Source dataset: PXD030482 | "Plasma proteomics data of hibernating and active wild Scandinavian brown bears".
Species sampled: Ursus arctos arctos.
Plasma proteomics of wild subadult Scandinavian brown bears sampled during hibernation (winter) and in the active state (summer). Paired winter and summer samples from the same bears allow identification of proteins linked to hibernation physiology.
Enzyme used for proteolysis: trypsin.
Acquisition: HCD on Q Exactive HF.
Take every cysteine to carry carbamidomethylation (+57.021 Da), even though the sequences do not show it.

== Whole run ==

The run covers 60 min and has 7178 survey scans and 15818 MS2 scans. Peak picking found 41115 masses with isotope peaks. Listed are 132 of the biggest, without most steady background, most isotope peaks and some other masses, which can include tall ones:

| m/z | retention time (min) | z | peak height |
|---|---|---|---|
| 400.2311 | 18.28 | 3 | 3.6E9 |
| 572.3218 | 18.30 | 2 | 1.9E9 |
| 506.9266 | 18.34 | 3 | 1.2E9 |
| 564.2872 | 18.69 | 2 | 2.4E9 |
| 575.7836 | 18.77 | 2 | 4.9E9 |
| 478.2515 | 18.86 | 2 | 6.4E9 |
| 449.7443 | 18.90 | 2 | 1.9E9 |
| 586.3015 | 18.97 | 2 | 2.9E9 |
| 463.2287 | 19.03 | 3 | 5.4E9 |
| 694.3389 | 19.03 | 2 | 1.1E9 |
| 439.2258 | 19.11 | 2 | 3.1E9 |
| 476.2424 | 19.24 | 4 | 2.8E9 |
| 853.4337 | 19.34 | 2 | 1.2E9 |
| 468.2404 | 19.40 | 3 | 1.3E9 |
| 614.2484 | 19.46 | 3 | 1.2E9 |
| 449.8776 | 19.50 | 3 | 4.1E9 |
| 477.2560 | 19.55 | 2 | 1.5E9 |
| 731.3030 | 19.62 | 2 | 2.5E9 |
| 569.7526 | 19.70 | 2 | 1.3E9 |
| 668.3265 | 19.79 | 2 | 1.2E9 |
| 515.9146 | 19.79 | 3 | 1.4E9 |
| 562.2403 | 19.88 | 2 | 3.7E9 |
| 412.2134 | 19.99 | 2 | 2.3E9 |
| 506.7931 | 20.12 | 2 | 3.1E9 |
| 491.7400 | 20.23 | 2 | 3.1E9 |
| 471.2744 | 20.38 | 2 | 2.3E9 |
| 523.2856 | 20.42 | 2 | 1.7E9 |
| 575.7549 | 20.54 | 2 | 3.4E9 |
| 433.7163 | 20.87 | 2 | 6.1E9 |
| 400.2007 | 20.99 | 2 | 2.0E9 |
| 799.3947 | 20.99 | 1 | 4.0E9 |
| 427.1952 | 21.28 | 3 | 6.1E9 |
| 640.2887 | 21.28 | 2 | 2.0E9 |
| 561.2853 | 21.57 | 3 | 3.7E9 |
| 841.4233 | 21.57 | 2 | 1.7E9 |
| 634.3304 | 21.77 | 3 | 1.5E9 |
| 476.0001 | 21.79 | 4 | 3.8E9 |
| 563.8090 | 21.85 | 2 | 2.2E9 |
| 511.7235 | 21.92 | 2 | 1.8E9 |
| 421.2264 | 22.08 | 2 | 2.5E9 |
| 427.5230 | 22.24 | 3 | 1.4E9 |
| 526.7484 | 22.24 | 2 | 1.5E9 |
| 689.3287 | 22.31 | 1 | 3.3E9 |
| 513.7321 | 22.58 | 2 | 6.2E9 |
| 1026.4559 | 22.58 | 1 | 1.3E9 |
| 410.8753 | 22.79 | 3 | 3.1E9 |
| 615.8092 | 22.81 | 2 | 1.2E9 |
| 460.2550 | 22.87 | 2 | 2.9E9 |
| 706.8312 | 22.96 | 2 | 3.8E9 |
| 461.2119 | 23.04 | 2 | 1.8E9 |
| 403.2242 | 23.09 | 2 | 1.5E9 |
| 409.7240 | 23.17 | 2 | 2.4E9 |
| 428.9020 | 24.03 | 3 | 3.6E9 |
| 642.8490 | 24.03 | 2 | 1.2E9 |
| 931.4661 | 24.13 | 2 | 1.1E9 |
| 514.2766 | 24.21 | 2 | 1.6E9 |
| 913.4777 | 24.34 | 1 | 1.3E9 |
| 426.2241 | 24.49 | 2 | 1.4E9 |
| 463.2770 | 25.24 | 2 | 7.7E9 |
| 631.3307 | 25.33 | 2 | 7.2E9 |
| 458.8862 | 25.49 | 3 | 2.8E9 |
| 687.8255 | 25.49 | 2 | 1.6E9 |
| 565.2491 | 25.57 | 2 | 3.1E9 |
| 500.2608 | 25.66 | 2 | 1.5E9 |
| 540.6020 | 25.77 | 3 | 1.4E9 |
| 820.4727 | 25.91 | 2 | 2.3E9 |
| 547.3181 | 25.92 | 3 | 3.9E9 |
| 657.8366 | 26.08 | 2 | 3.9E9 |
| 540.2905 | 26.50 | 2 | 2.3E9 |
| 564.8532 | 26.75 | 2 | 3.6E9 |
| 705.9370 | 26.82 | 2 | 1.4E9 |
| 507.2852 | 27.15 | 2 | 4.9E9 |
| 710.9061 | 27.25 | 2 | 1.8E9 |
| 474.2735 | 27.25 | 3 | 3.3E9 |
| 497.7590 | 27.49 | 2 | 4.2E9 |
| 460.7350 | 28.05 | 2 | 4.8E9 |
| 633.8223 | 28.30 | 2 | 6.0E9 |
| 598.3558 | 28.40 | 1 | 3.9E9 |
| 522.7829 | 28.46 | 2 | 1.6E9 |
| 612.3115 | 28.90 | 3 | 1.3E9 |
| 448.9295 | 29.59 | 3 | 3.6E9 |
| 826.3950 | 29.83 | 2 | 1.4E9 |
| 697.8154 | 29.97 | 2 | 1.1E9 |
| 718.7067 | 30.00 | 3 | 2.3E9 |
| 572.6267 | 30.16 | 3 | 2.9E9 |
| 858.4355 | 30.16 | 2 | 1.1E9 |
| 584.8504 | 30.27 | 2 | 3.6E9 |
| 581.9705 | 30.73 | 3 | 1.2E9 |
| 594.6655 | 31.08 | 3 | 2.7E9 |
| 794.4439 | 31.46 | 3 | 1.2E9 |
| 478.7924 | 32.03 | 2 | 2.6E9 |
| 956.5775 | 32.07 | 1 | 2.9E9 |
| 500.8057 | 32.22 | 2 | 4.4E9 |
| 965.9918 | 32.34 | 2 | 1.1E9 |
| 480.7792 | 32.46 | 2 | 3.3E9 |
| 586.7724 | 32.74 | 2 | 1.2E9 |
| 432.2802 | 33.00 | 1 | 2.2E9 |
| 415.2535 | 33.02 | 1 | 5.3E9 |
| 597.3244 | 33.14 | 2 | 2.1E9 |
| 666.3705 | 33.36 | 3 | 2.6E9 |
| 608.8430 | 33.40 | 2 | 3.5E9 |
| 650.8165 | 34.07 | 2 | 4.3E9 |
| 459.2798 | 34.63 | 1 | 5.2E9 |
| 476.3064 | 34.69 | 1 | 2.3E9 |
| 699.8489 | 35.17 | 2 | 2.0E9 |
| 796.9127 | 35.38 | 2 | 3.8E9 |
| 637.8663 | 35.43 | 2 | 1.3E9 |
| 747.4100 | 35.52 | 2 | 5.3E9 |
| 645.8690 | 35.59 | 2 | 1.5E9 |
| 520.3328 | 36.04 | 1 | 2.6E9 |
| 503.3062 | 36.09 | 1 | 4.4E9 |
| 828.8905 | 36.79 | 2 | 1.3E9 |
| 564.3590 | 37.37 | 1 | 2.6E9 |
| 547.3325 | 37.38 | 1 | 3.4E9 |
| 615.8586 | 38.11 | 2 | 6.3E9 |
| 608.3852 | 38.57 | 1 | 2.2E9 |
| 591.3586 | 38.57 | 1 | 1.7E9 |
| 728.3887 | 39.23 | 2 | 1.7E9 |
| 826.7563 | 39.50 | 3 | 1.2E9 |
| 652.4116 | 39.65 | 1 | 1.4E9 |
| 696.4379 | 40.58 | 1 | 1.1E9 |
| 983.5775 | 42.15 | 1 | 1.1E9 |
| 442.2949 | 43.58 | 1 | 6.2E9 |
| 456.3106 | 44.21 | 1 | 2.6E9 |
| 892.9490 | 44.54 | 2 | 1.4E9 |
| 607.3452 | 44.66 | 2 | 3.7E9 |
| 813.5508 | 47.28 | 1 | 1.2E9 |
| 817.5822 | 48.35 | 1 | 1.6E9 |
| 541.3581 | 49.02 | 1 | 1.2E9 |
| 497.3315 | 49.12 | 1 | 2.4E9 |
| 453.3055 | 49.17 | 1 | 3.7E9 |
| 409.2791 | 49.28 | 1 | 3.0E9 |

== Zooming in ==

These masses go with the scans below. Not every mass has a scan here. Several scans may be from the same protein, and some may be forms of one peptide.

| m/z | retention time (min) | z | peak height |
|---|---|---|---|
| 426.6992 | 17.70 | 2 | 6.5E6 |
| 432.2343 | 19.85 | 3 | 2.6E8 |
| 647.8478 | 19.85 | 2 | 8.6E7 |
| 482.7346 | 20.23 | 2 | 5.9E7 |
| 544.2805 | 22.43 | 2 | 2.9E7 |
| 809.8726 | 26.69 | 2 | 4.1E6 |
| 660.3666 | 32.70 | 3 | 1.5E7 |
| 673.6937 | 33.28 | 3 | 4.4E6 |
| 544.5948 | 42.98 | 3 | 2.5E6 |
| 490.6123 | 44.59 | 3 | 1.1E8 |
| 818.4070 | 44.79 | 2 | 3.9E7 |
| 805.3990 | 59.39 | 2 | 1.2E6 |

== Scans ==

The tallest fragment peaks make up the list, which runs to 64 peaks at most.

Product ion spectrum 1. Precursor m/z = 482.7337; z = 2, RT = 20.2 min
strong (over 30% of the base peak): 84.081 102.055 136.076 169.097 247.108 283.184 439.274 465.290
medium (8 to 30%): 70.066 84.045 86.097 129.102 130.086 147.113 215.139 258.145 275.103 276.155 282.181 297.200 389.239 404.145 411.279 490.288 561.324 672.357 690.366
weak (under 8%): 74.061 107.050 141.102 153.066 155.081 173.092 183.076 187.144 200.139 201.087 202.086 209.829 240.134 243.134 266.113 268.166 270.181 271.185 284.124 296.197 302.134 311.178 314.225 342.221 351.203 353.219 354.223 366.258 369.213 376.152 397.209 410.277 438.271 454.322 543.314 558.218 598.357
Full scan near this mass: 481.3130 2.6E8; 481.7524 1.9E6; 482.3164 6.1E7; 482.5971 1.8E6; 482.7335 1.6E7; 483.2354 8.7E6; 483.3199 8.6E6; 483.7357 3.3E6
Annotated peaks: y1+ +K = 147.113, y2+ +E = 276.155, y3+ +L = 389.239, y4+ +T = 490.288, y5+ +A = 561.324, y6+ +E = 690.366, b2+ +E[-18.0106]Y = 275.103, b3+ +E = 404.145, y1-H2O+ = 129.102, y1-NH3+ = 130.086, y2-H2O+ = 258.145, y5-H2O+ = 543.314, y6-H2O+ = 672.357, b5-H2O+ = 558.218, a1+ = 84.045, a2+ = 247.108, a3+ = 376.152, int. AT-H2O = 155.081, int. AT = 173.092, int. EA-H2O = 183.076, int. TL-CO = 187.144, int. EA = 201.087, int. TL = 215.139, int. LE = 243.134, int. EAT-H2O = 284.124, int. EAT = 302.134, imm. T = 74.061, imm. K-NH3 = 84.081, imm. L/I = 86.097, imm. E = 102.055, imm. Y = 136.076
Ranking:
* E[-18.0106]YEATLEK	70%
* EYE[-18.0106]ATLEK	15%
These differ only in where the modification sits.
From: Albumin (ALB, A0A384C9B0, Ursus maritimus)

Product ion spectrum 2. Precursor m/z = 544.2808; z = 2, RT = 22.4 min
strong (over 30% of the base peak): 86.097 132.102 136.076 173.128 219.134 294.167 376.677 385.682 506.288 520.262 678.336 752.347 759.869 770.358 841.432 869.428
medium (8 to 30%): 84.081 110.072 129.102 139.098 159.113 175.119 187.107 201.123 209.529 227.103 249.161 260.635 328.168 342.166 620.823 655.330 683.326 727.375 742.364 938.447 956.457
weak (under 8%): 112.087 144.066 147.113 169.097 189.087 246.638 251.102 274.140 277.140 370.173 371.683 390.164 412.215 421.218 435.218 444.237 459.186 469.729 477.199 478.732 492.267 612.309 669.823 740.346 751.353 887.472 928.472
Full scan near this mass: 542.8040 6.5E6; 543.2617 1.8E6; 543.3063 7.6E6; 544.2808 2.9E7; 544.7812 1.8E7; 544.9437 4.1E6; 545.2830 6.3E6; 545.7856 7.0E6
Annotated peaks: y1+ +L = 132.102, y2+ +S = 219.134, b2+ +RH = 294.167, b4+ +PE = 520.262, b4++ = 260.635, b5+ +Y = 683.326, b5++ = 342.166, b6+ +S = 770.358, b6++ = 385.682, b7+ +V = 869.428, b7++ = 435.218, b8+ +S = 956.457, b8++ = 478.732, y2-H2O+ = 201.123, b2-NH3+ = 277.140, b6-H2O+ = 752.347, b6-H2O++ = 376.677, b8-H2O+ = 938.447, b8-H2O++ = 469.729, a4+ = 492.267, a5+ = 655.330, a6+ = 742.364, a7+ = 841.432, int. SV-CO = 159.113, int. SV-H2O = 169.097, int. SV = 187.107, int. PE = 227.103, int. YS = 251.102, int. SVS = 274.140, int. PEY = 390.164, int. PEYS = 477.199, imm. L/I = 86.097, imm. H = 110.072, imm. R-NH3 = 112.087, imm. Y = 136.076
Ranking:
* RHPEYSVSL	99%
From: Albumin (ALB, A0A384C9B0, Ursus maritimus)

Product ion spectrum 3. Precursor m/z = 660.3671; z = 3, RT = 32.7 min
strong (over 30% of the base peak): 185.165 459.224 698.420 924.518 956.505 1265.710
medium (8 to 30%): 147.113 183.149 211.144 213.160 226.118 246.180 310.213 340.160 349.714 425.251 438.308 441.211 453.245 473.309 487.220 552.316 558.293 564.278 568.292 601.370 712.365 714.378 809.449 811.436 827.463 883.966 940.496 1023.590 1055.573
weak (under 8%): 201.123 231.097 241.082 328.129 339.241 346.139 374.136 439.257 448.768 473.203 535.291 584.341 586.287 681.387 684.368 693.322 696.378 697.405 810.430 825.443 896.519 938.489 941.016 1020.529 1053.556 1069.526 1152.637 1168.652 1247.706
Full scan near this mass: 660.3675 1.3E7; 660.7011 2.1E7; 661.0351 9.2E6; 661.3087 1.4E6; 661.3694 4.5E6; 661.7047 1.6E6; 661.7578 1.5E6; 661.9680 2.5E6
Annotated peaks: y1+ +K = 147.113, y2+ +V = 246.180, y4+ +NL = 473.309, y5+ +Q = 601.370, y6+ +P = 698.420, y6++ = 349.714, y7+ +E = 827.463, y8+ +E = 956.505, y9+ +V = 1055.573, y10+ +L = 1168.652, y11+ +P = 1265.710, y12++ +K = 697.405, y15++ +D[-18.0106]EF = 883.966, b2+ +VL = 213.160, b5+ +D[-18.0106]EF = 586.287, b6+ +K = 714.378, b7+ +P = 811.436, b8+ +L = 924.518, b9+ +V = 1023.590, b10+ +E = 1152.637, y5-NH3+ = 584.341, y6-NH3+ = 681.387, y7-H2O+ = 809.449, y7-NH3+ = 810.430, y8-H2O+ = 938.489, y11-H2O+ = 1247.706, b6-H2O+ = 696.378, a2+ = 185.165, a5+ = 558.293, a8+ = 896.519, int. PL-CO = 183.149, int. PL = 211.144, int. PQ = 226.118, int. PLV = 310.213, int. KPL = 339.241, int. PQN = 340.160, int. D[-18.0106]EF = 374.136, int. KPLV = 438.308, int. PLVE = 439.257, int. PQNL = 453.245, int. LD[-18.0106]EF = 487.220, int. PQNLV = 552.316
Ranking:
* VLD[-18.0106]EFKPLVEEPQNLVK	65%
* VLDE[-18.0106]FKPLVEEPQNLVK	25%
These differ only in where the modification sits.
From: Albumin (ALB, A0A384C9B0, Ursus maritimus)

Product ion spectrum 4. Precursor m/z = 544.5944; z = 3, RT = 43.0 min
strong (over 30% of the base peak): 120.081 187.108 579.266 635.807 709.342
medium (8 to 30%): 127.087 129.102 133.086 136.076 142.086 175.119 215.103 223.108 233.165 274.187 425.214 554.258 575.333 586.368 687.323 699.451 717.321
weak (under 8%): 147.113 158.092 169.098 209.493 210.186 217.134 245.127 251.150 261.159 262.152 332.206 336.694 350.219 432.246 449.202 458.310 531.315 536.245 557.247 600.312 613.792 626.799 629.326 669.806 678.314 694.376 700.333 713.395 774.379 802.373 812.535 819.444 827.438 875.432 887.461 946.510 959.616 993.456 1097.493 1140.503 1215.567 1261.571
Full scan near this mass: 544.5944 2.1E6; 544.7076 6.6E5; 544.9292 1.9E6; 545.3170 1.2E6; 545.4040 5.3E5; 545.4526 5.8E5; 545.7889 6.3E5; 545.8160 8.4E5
Annotated peaks: -
Ranking: unassigned

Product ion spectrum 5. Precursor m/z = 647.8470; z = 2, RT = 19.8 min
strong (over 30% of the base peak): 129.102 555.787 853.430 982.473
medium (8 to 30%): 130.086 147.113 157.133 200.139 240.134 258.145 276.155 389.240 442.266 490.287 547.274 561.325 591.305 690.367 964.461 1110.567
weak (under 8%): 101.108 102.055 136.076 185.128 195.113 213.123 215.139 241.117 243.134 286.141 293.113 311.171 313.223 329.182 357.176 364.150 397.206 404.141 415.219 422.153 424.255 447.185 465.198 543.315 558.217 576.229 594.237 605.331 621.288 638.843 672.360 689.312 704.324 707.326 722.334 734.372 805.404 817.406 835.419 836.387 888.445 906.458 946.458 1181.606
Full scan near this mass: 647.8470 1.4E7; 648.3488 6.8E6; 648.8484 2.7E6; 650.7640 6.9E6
Annotated peaks: y1+ +K = 147.113, y2+ +E = 276.155, y3+ +L = 389.240, y4+ +T = 490.287, y5+ +A = 561.325, y6+ +E = 690.367, y7+ +Y = 853.430, y8+ +E = 982.473, y9+ +K = 1110.567, y9++ = 555.787, y10+ +A = 1181.606, y10++ = 591.305, b2+ +LA = 185.128, b3+ +K = 313.223, b4+ +E = 442.266, b5+ +Y = 605.331, b6+ +E = 734.372, b7+ +A = 805.404, b8+ +T = 906.458, y1-H2O+ = 129.102, y1-NH3+ = 130.086, y2-H2O+ = 258.145, y5-H2O+ = 543.315, y6-H2O+ = 672.360, y7-H2O+ = 835.419, y8-H2O+ = 964.461, y9-NH3++ = 547.274, b4-H2O+ = 424.255, b8-H2O+ = 888.445, a2+ = 157.133, prec-H2O++ = 638.843, int. AK = 200.139, int. TL = 215.139, int. LE = 243.134, int. EY = 293.113, int. AKE-H2O = 311.171, int. AKE = 329.182, int. YEA = 364.150, int. EATL = 415.219, int. EYE = 422.153, int. YEAT = 465.198, imm. K = 101.108, imm. E = 102.055, imm. Y = 136.076
Ranking:
* LAKEYEATLEK	99%
From: Albumin (ALB, A0A384C9B0, Ursus maritimus)

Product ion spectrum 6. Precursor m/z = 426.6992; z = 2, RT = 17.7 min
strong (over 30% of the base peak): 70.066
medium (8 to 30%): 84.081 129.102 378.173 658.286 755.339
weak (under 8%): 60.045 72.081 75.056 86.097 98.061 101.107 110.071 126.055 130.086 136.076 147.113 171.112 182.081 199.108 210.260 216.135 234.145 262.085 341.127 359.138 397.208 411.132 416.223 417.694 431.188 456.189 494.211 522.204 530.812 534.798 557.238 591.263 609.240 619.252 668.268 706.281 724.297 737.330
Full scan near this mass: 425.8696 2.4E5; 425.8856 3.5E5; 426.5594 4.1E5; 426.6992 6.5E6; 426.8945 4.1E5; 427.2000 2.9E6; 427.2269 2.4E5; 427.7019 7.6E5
Annotated peaks: y1+ +K = 147.113, y2+ +S = 234.145, y3+ +Y = 397.208, y4+ +C = 557.238, y5+ +T = 658.286, y6+ +P = 755.339, y6++ = 378.173, b4+ = 456.189, b5+ +Y = 619.252, b6+ +S = 706.281, y1-H2O+ = 129.102, y1-NH3+ = 130.086, y2-H2O+ = 216.135, y6-H2O+ = 737.330, a5+ = 591.263, prec-H2O++ = 417.694, int. PT-CO = 171.112, int. PT = 199.108, int. TC = 262.085, int. PTC-H2O = 341.127, int. PTC = 359.138, int. CYS = 411.132, int. PTCY = 522.204, imm. S = 60.045, imm. P = 70.066, imm. K-NH3 = 84.081, imm. K = 101.107, imm. Y = 136.076
Ranking:
* PPTCYSK	99%
From: Albumin (ALB, A0A384C9B0, Ursus maritimus)

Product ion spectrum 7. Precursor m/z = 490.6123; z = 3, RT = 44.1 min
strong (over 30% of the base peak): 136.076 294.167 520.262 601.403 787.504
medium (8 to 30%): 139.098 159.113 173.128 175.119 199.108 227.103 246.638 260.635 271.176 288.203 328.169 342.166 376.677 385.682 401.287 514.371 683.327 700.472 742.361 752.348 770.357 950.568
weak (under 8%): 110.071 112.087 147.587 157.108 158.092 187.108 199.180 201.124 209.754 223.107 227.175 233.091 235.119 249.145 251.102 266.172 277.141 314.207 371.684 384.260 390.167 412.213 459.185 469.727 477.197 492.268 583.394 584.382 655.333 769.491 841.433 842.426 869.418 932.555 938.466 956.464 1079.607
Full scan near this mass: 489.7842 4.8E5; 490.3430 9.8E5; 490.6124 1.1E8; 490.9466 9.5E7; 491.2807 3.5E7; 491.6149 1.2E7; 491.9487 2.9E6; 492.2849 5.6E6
Relative to scan 2, the neutral mass is about 382.27 Da heavier. Recurring here: that scan's b4+, b4++, b5+, b5++, b6+, b6++, b7+ and b8+. Shifted by that mass: scan 2's y1+ to 514.371 (y4+ here), y2+ to 601.403 (y5+ here).
Annotated peaks: y1+ +R = 175.119, y2+ +L = 288.203, y3+ +L = 401.287, y4+ +L = 514.371, y5+ +S = 601.403, y6+ +V = 700.472, y7+ +S = 787.504, y8+ +Y = 950.568, y9+ +E = 1079.607, b2+ +RH = 294.167, b2++ = 147.587, b4+ +PE = 520.262, b4++ = 260.635, b5+ +Y = 683.327, b5++ = 342.166, b6+ +S = 770.357, b6++ = 385.682, b7+ +V = 869.418, b8+ +S = 956.464, y1-H2O+ = 157.108, y1-NH3+ = 158.092, y2-NH3+ = 271.176, y3-NH3+ = 384.260, y5-H2O+ = 583.394, y5-NH3+ = 584.382, y7-H2O+ = 769.491, y8-H2O+ = 932.555, b2-NH3+ = 277.141, b3-H2O++ = 187.108, b6-H2O+ = 752.348, b6-H2O++ = 376.677, b8-H2O++ = 469.727, a2+ = 266.172, a4+ = 492.268, a5+ = 655.333, a6+ = 742.361, a7+ = 841.433, int. SL-CO = 173.128, int. PE-CO = 199.108, int. LL-CO = 199.180, int. SL = 201.124, int. YS-CO = 223.107, int. PE = 227.103, int. LL = 227.175, int. YS-H2O = 233.091, int. HP = 235.119, int. YS = 251.102, int. SLL = 314.207, int. PEY = 390.167, int. PEYS = 477.197, imm. H = 110.071, imm. R-NH3 = 112.087, imm. Y = 136.076
Ranking:
* RHPEYSVSLLLR	99%
From: Albumin (ALB, A0A384C9B0, Ursus maritimus)

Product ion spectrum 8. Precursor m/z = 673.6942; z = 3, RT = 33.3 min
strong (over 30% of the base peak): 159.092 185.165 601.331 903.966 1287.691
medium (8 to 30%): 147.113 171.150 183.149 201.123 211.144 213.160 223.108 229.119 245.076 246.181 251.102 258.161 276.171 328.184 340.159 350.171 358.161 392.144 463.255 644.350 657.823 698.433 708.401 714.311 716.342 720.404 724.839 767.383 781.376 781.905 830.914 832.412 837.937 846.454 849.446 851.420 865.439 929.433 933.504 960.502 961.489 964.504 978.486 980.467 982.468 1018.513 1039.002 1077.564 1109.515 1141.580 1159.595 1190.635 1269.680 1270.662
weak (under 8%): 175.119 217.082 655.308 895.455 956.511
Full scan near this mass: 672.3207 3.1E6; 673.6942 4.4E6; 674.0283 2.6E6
Annotated peaks: y1+ +K = 147.113, y2+ +V = 246.181, y7+ = 849.446, y8+ +E = 978.486, y9+ +V = 1077.564, y10+ +L = 1190.635, y11+ +P = 1287.691, y11++ = 644.350, y12++ +K = 708.401, y14++ +EF = 846.454, y15++ +D = 903.966, y16++ +L = 960.502, b2+ +VL = 213.160, b3+ +D = 328.184, b14++ = 830.914, y7-NH3+ = 832.412, y11-H2O+ = 1269.680, y11-NH3+ = 1270.662, y14-NH3++ = 837.937, y15-NH3++ = 895.455, b8-NH3++ = 463.255, a2+ = 185.165, int. PL-CO = 183.149, int. LD-CO = 201.123, int. PL = 211.144, int. DE-CO = 217.082, int. LD = 229.119, int. DE = 245.076, int. FK = 276.171, int. PQN = 340.159, int. LDE = 358.161, int. DEF = 392.144
Ranking:
* VLDEFKPLVEEPQNLVK + a sodium ion in place of a proton (+21.982 Da) (site open)	90%
From: Albumin (ALB, A0A384C9B0, Ursus maritimus)

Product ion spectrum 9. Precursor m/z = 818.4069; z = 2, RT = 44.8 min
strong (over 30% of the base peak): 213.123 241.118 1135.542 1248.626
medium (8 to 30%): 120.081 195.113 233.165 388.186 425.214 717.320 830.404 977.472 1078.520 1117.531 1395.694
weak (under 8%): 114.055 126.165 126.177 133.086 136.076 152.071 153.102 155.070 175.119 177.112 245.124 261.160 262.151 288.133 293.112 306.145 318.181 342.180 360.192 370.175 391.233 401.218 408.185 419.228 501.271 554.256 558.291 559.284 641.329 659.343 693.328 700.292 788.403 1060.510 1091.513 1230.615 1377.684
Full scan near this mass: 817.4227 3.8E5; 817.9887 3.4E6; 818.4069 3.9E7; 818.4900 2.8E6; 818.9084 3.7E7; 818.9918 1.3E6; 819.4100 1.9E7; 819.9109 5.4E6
Annotated peaks: y1+ +R = 175.119, y2+ +S = 262.151, y3+ +Y = 425.214, y4+ +E = 554.256, y5+ +Y = 717.320, y6+ +L = 830.404, y7+ +F = 977.472, y8+ +T = 1078.520, y9+ +G = 1135.542, y10+ +L = 1248.626, y11+ +F = 1395.694, b2+ +[+26.0157]-DV = 241.118, b3+ +F = 388.186, b4+ +L = 501.271, b5+ +G = 558.291, b6+ +T = 659.343, y2-NH3+ = 245.124, y3-NH3+ = 408.185, y5-NH3+ = 700.292, y8-H2O+ = 1060.510, y9-H2O+ = 1117.531, y10-H2O+ = 1230.615, y11-H2O+ = 1377.684, b3-H2O+ = 370.175, b6-H2O+ = 641.329, b7-H2O+ = 788.403, a1+ = 114.055, a2+ = 213.123, a3+ = 360.192, int. FL-CO = 233.165, int. FL = 261.160, int. GTF-H2O = 288.133, int. YE = 293.112, int. GTF = 306.145, int. FLG = 318.181, int. FLGT = 419.228, imm. F = 120.081, imm. Y = 136.076
Ranking:
* [+26.0157]-DVFLGTFLYEYSR	85%
* none of these	15%
From: Albumin (ALB, A0A384C9B0, Ursus maritimus)

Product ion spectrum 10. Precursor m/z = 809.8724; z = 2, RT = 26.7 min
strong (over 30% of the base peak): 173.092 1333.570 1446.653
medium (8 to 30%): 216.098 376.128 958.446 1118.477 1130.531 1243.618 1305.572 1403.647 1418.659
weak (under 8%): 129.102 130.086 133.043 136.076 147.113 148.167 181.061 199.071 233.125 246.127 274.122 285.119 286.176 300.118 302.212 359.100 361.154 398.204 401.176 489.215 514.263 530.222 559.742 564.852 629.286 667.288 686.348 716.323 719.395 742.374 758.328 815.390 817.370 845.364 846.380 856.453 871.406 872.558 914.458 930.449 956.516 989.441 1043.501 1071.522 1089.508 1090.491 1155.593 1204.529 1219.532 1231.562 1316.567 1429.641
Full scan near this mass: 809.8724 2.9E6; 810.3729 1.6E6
Annotated peaks: y2+ +PG = 173.092, y3+ +L = 286.176, y6+ +RDE = 686.348, y7+ +E = 815.390, y8+ +V = 914.458, y9+ +E = 1043.501, y10+ +S = 1130.531, y11+ +L = 1243.618, y12+ +C = 1403.647, b2+ +SQ = 216.098, b3+ +C = 376.128, b4+ +L = 489.215, b9+ = 1089.508, b10+ +D = 1204.529, b11+ +E = 1333.570, b11++ = 667.288, b12+ +L = 1446.653, b2-NH3+ = 199.071, b3-NH3+ = 359.100, a11+ = 1305.572, a12+ = 1418.659, int. CL-CO = 246.127, int. CL = 274.122, int. CLS = 361.154, int. ERD = 401.176, int. EVER = 514.263, int. ERDE = 530.222, imm. C(cam) = 133.043
Ranking:
* SQCLSEVERDELPG	99%
From: Albumin (ALB, A0A384C9B0, Ursus maritimus)

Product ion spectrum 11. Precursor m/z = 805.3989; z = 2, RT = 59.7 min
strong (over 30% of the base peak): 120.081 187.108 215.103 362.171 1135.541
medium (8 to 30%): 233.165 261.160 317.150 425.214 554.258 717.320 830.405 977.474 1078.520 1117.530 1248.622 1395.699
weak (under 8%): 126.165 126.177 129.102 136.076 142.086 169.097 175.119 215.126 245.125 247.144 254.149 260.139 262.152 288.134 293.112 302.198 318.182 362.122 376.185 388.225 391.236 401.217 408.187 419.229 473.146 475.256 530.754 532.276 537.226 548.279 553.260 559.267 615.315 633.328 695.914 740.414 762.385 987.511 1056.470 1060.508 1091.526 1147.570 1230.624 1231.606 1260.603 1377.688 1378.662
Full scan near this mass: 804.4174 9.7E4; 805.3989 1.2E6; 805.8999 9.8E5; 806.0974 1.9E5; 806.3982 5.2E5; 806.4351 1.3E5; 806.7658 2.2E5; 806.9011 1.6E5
Compared with scan 9, this peptide measures about 26.02 Da lighter. The peaks in common include that scan's y4+, y5+, y6+, y7+, y8+, y9+, y10+ and y11+. Shifted by that mass: scan 9's b2+ to 215.103, b3+ to 362.171, b4+ to 475.256, b5+ to 532.276, b6+ to 633.328.
Annotated peaks: y1+ +R = 175.119, y2+ +S = 262.152, y3+ +Y = 425.214, y4+ +E = 554.258, y5+ +Y = 717.320, y6+ +L = 830.405, y7+ +F = 977.474, y8+ +T = 1078.520, y9+ +G = 1135.541, y10+ +L = 1248.622, y11+ +F = 1395.699, b2+ +DV = 215.103, b3+ +F = 362.171, b4+ +L = 475.256, b5+ +G = 532.276, b6+ +T = 633.328, y2-NH3+ = 245.125, y3-NH3+ = 408.187, y4-NH3+ = 537.226, y8-H2O+ = 1060.508, y8-H2O++ = 530.754, y9-H2O+ = 1117.530, y9-H2O++ = 559.267, y10-H2O+ = 1230.624, y10-NH3+ = 1231.606, y11-H2O+ = 1377.688, y11-NH3+ = 1378.662, b6-H2O+ = 615.315, b7-H2O+ = 762.385, a2+ = 187.108, int. FL-CO = 233.165, int. VF = 247.144, int. FL = 261.160, int. YE = 293.112, int. FLG = 318.182, int. FLGT = 419.229, imm. F = 120.081, imm. Y = 136.076
Ranking:
* DVFLGTFLYEYSR	99%
From: Albumin (ALB, A0A384C9B0, Ursus maritimus)

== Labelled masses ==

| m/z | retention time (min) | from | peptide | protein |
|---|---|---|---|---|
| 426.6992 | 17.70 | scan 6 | PPTCYSK | ALB |
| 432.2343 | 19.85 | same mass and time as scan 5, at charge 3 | LAKEYEATLEK | ALB |
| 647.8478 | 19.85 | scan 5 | LAKEYEATLEK | ALB |
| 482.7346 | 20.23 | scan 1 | E[-18.0106]YEATLEK (site uncertain) | ALB |
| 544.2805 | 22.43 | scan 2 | RHPEYSVSL | ALB |
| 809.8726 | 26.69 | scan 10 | SQCLSEVERDELPG | ALB |
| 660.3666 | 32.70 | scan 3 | VLD[-18.0106]EFKPLVEEPQNLVK (site uncertain) | ALB |
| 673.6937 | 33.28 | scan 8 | VLDEFKPLVEEPQNLVK, carrying a sodium ion in place of a proton (+21.982 Da) at an undetermined site | ALB |
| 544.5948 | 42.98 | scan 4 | not assigned | - |
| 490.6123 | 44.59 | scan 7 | RHPEYSVSLLLR | ALB |
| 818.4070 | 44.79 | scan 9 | [+26.0157]-DVFLGTFLYEYSR | ALB |
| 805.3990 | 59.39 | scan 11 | DVFLGTFLYEYSR | ALB |

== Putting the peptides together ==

- Scans 1, 2, 3, 5, 6, 7, 8, 9, 10 and 11: 8 peptides of Albumin (ALB, A0A384C9B0, Ursus maritimus). These scans cover residues 311-324, 348-383 and 390-413 of its 608 residues.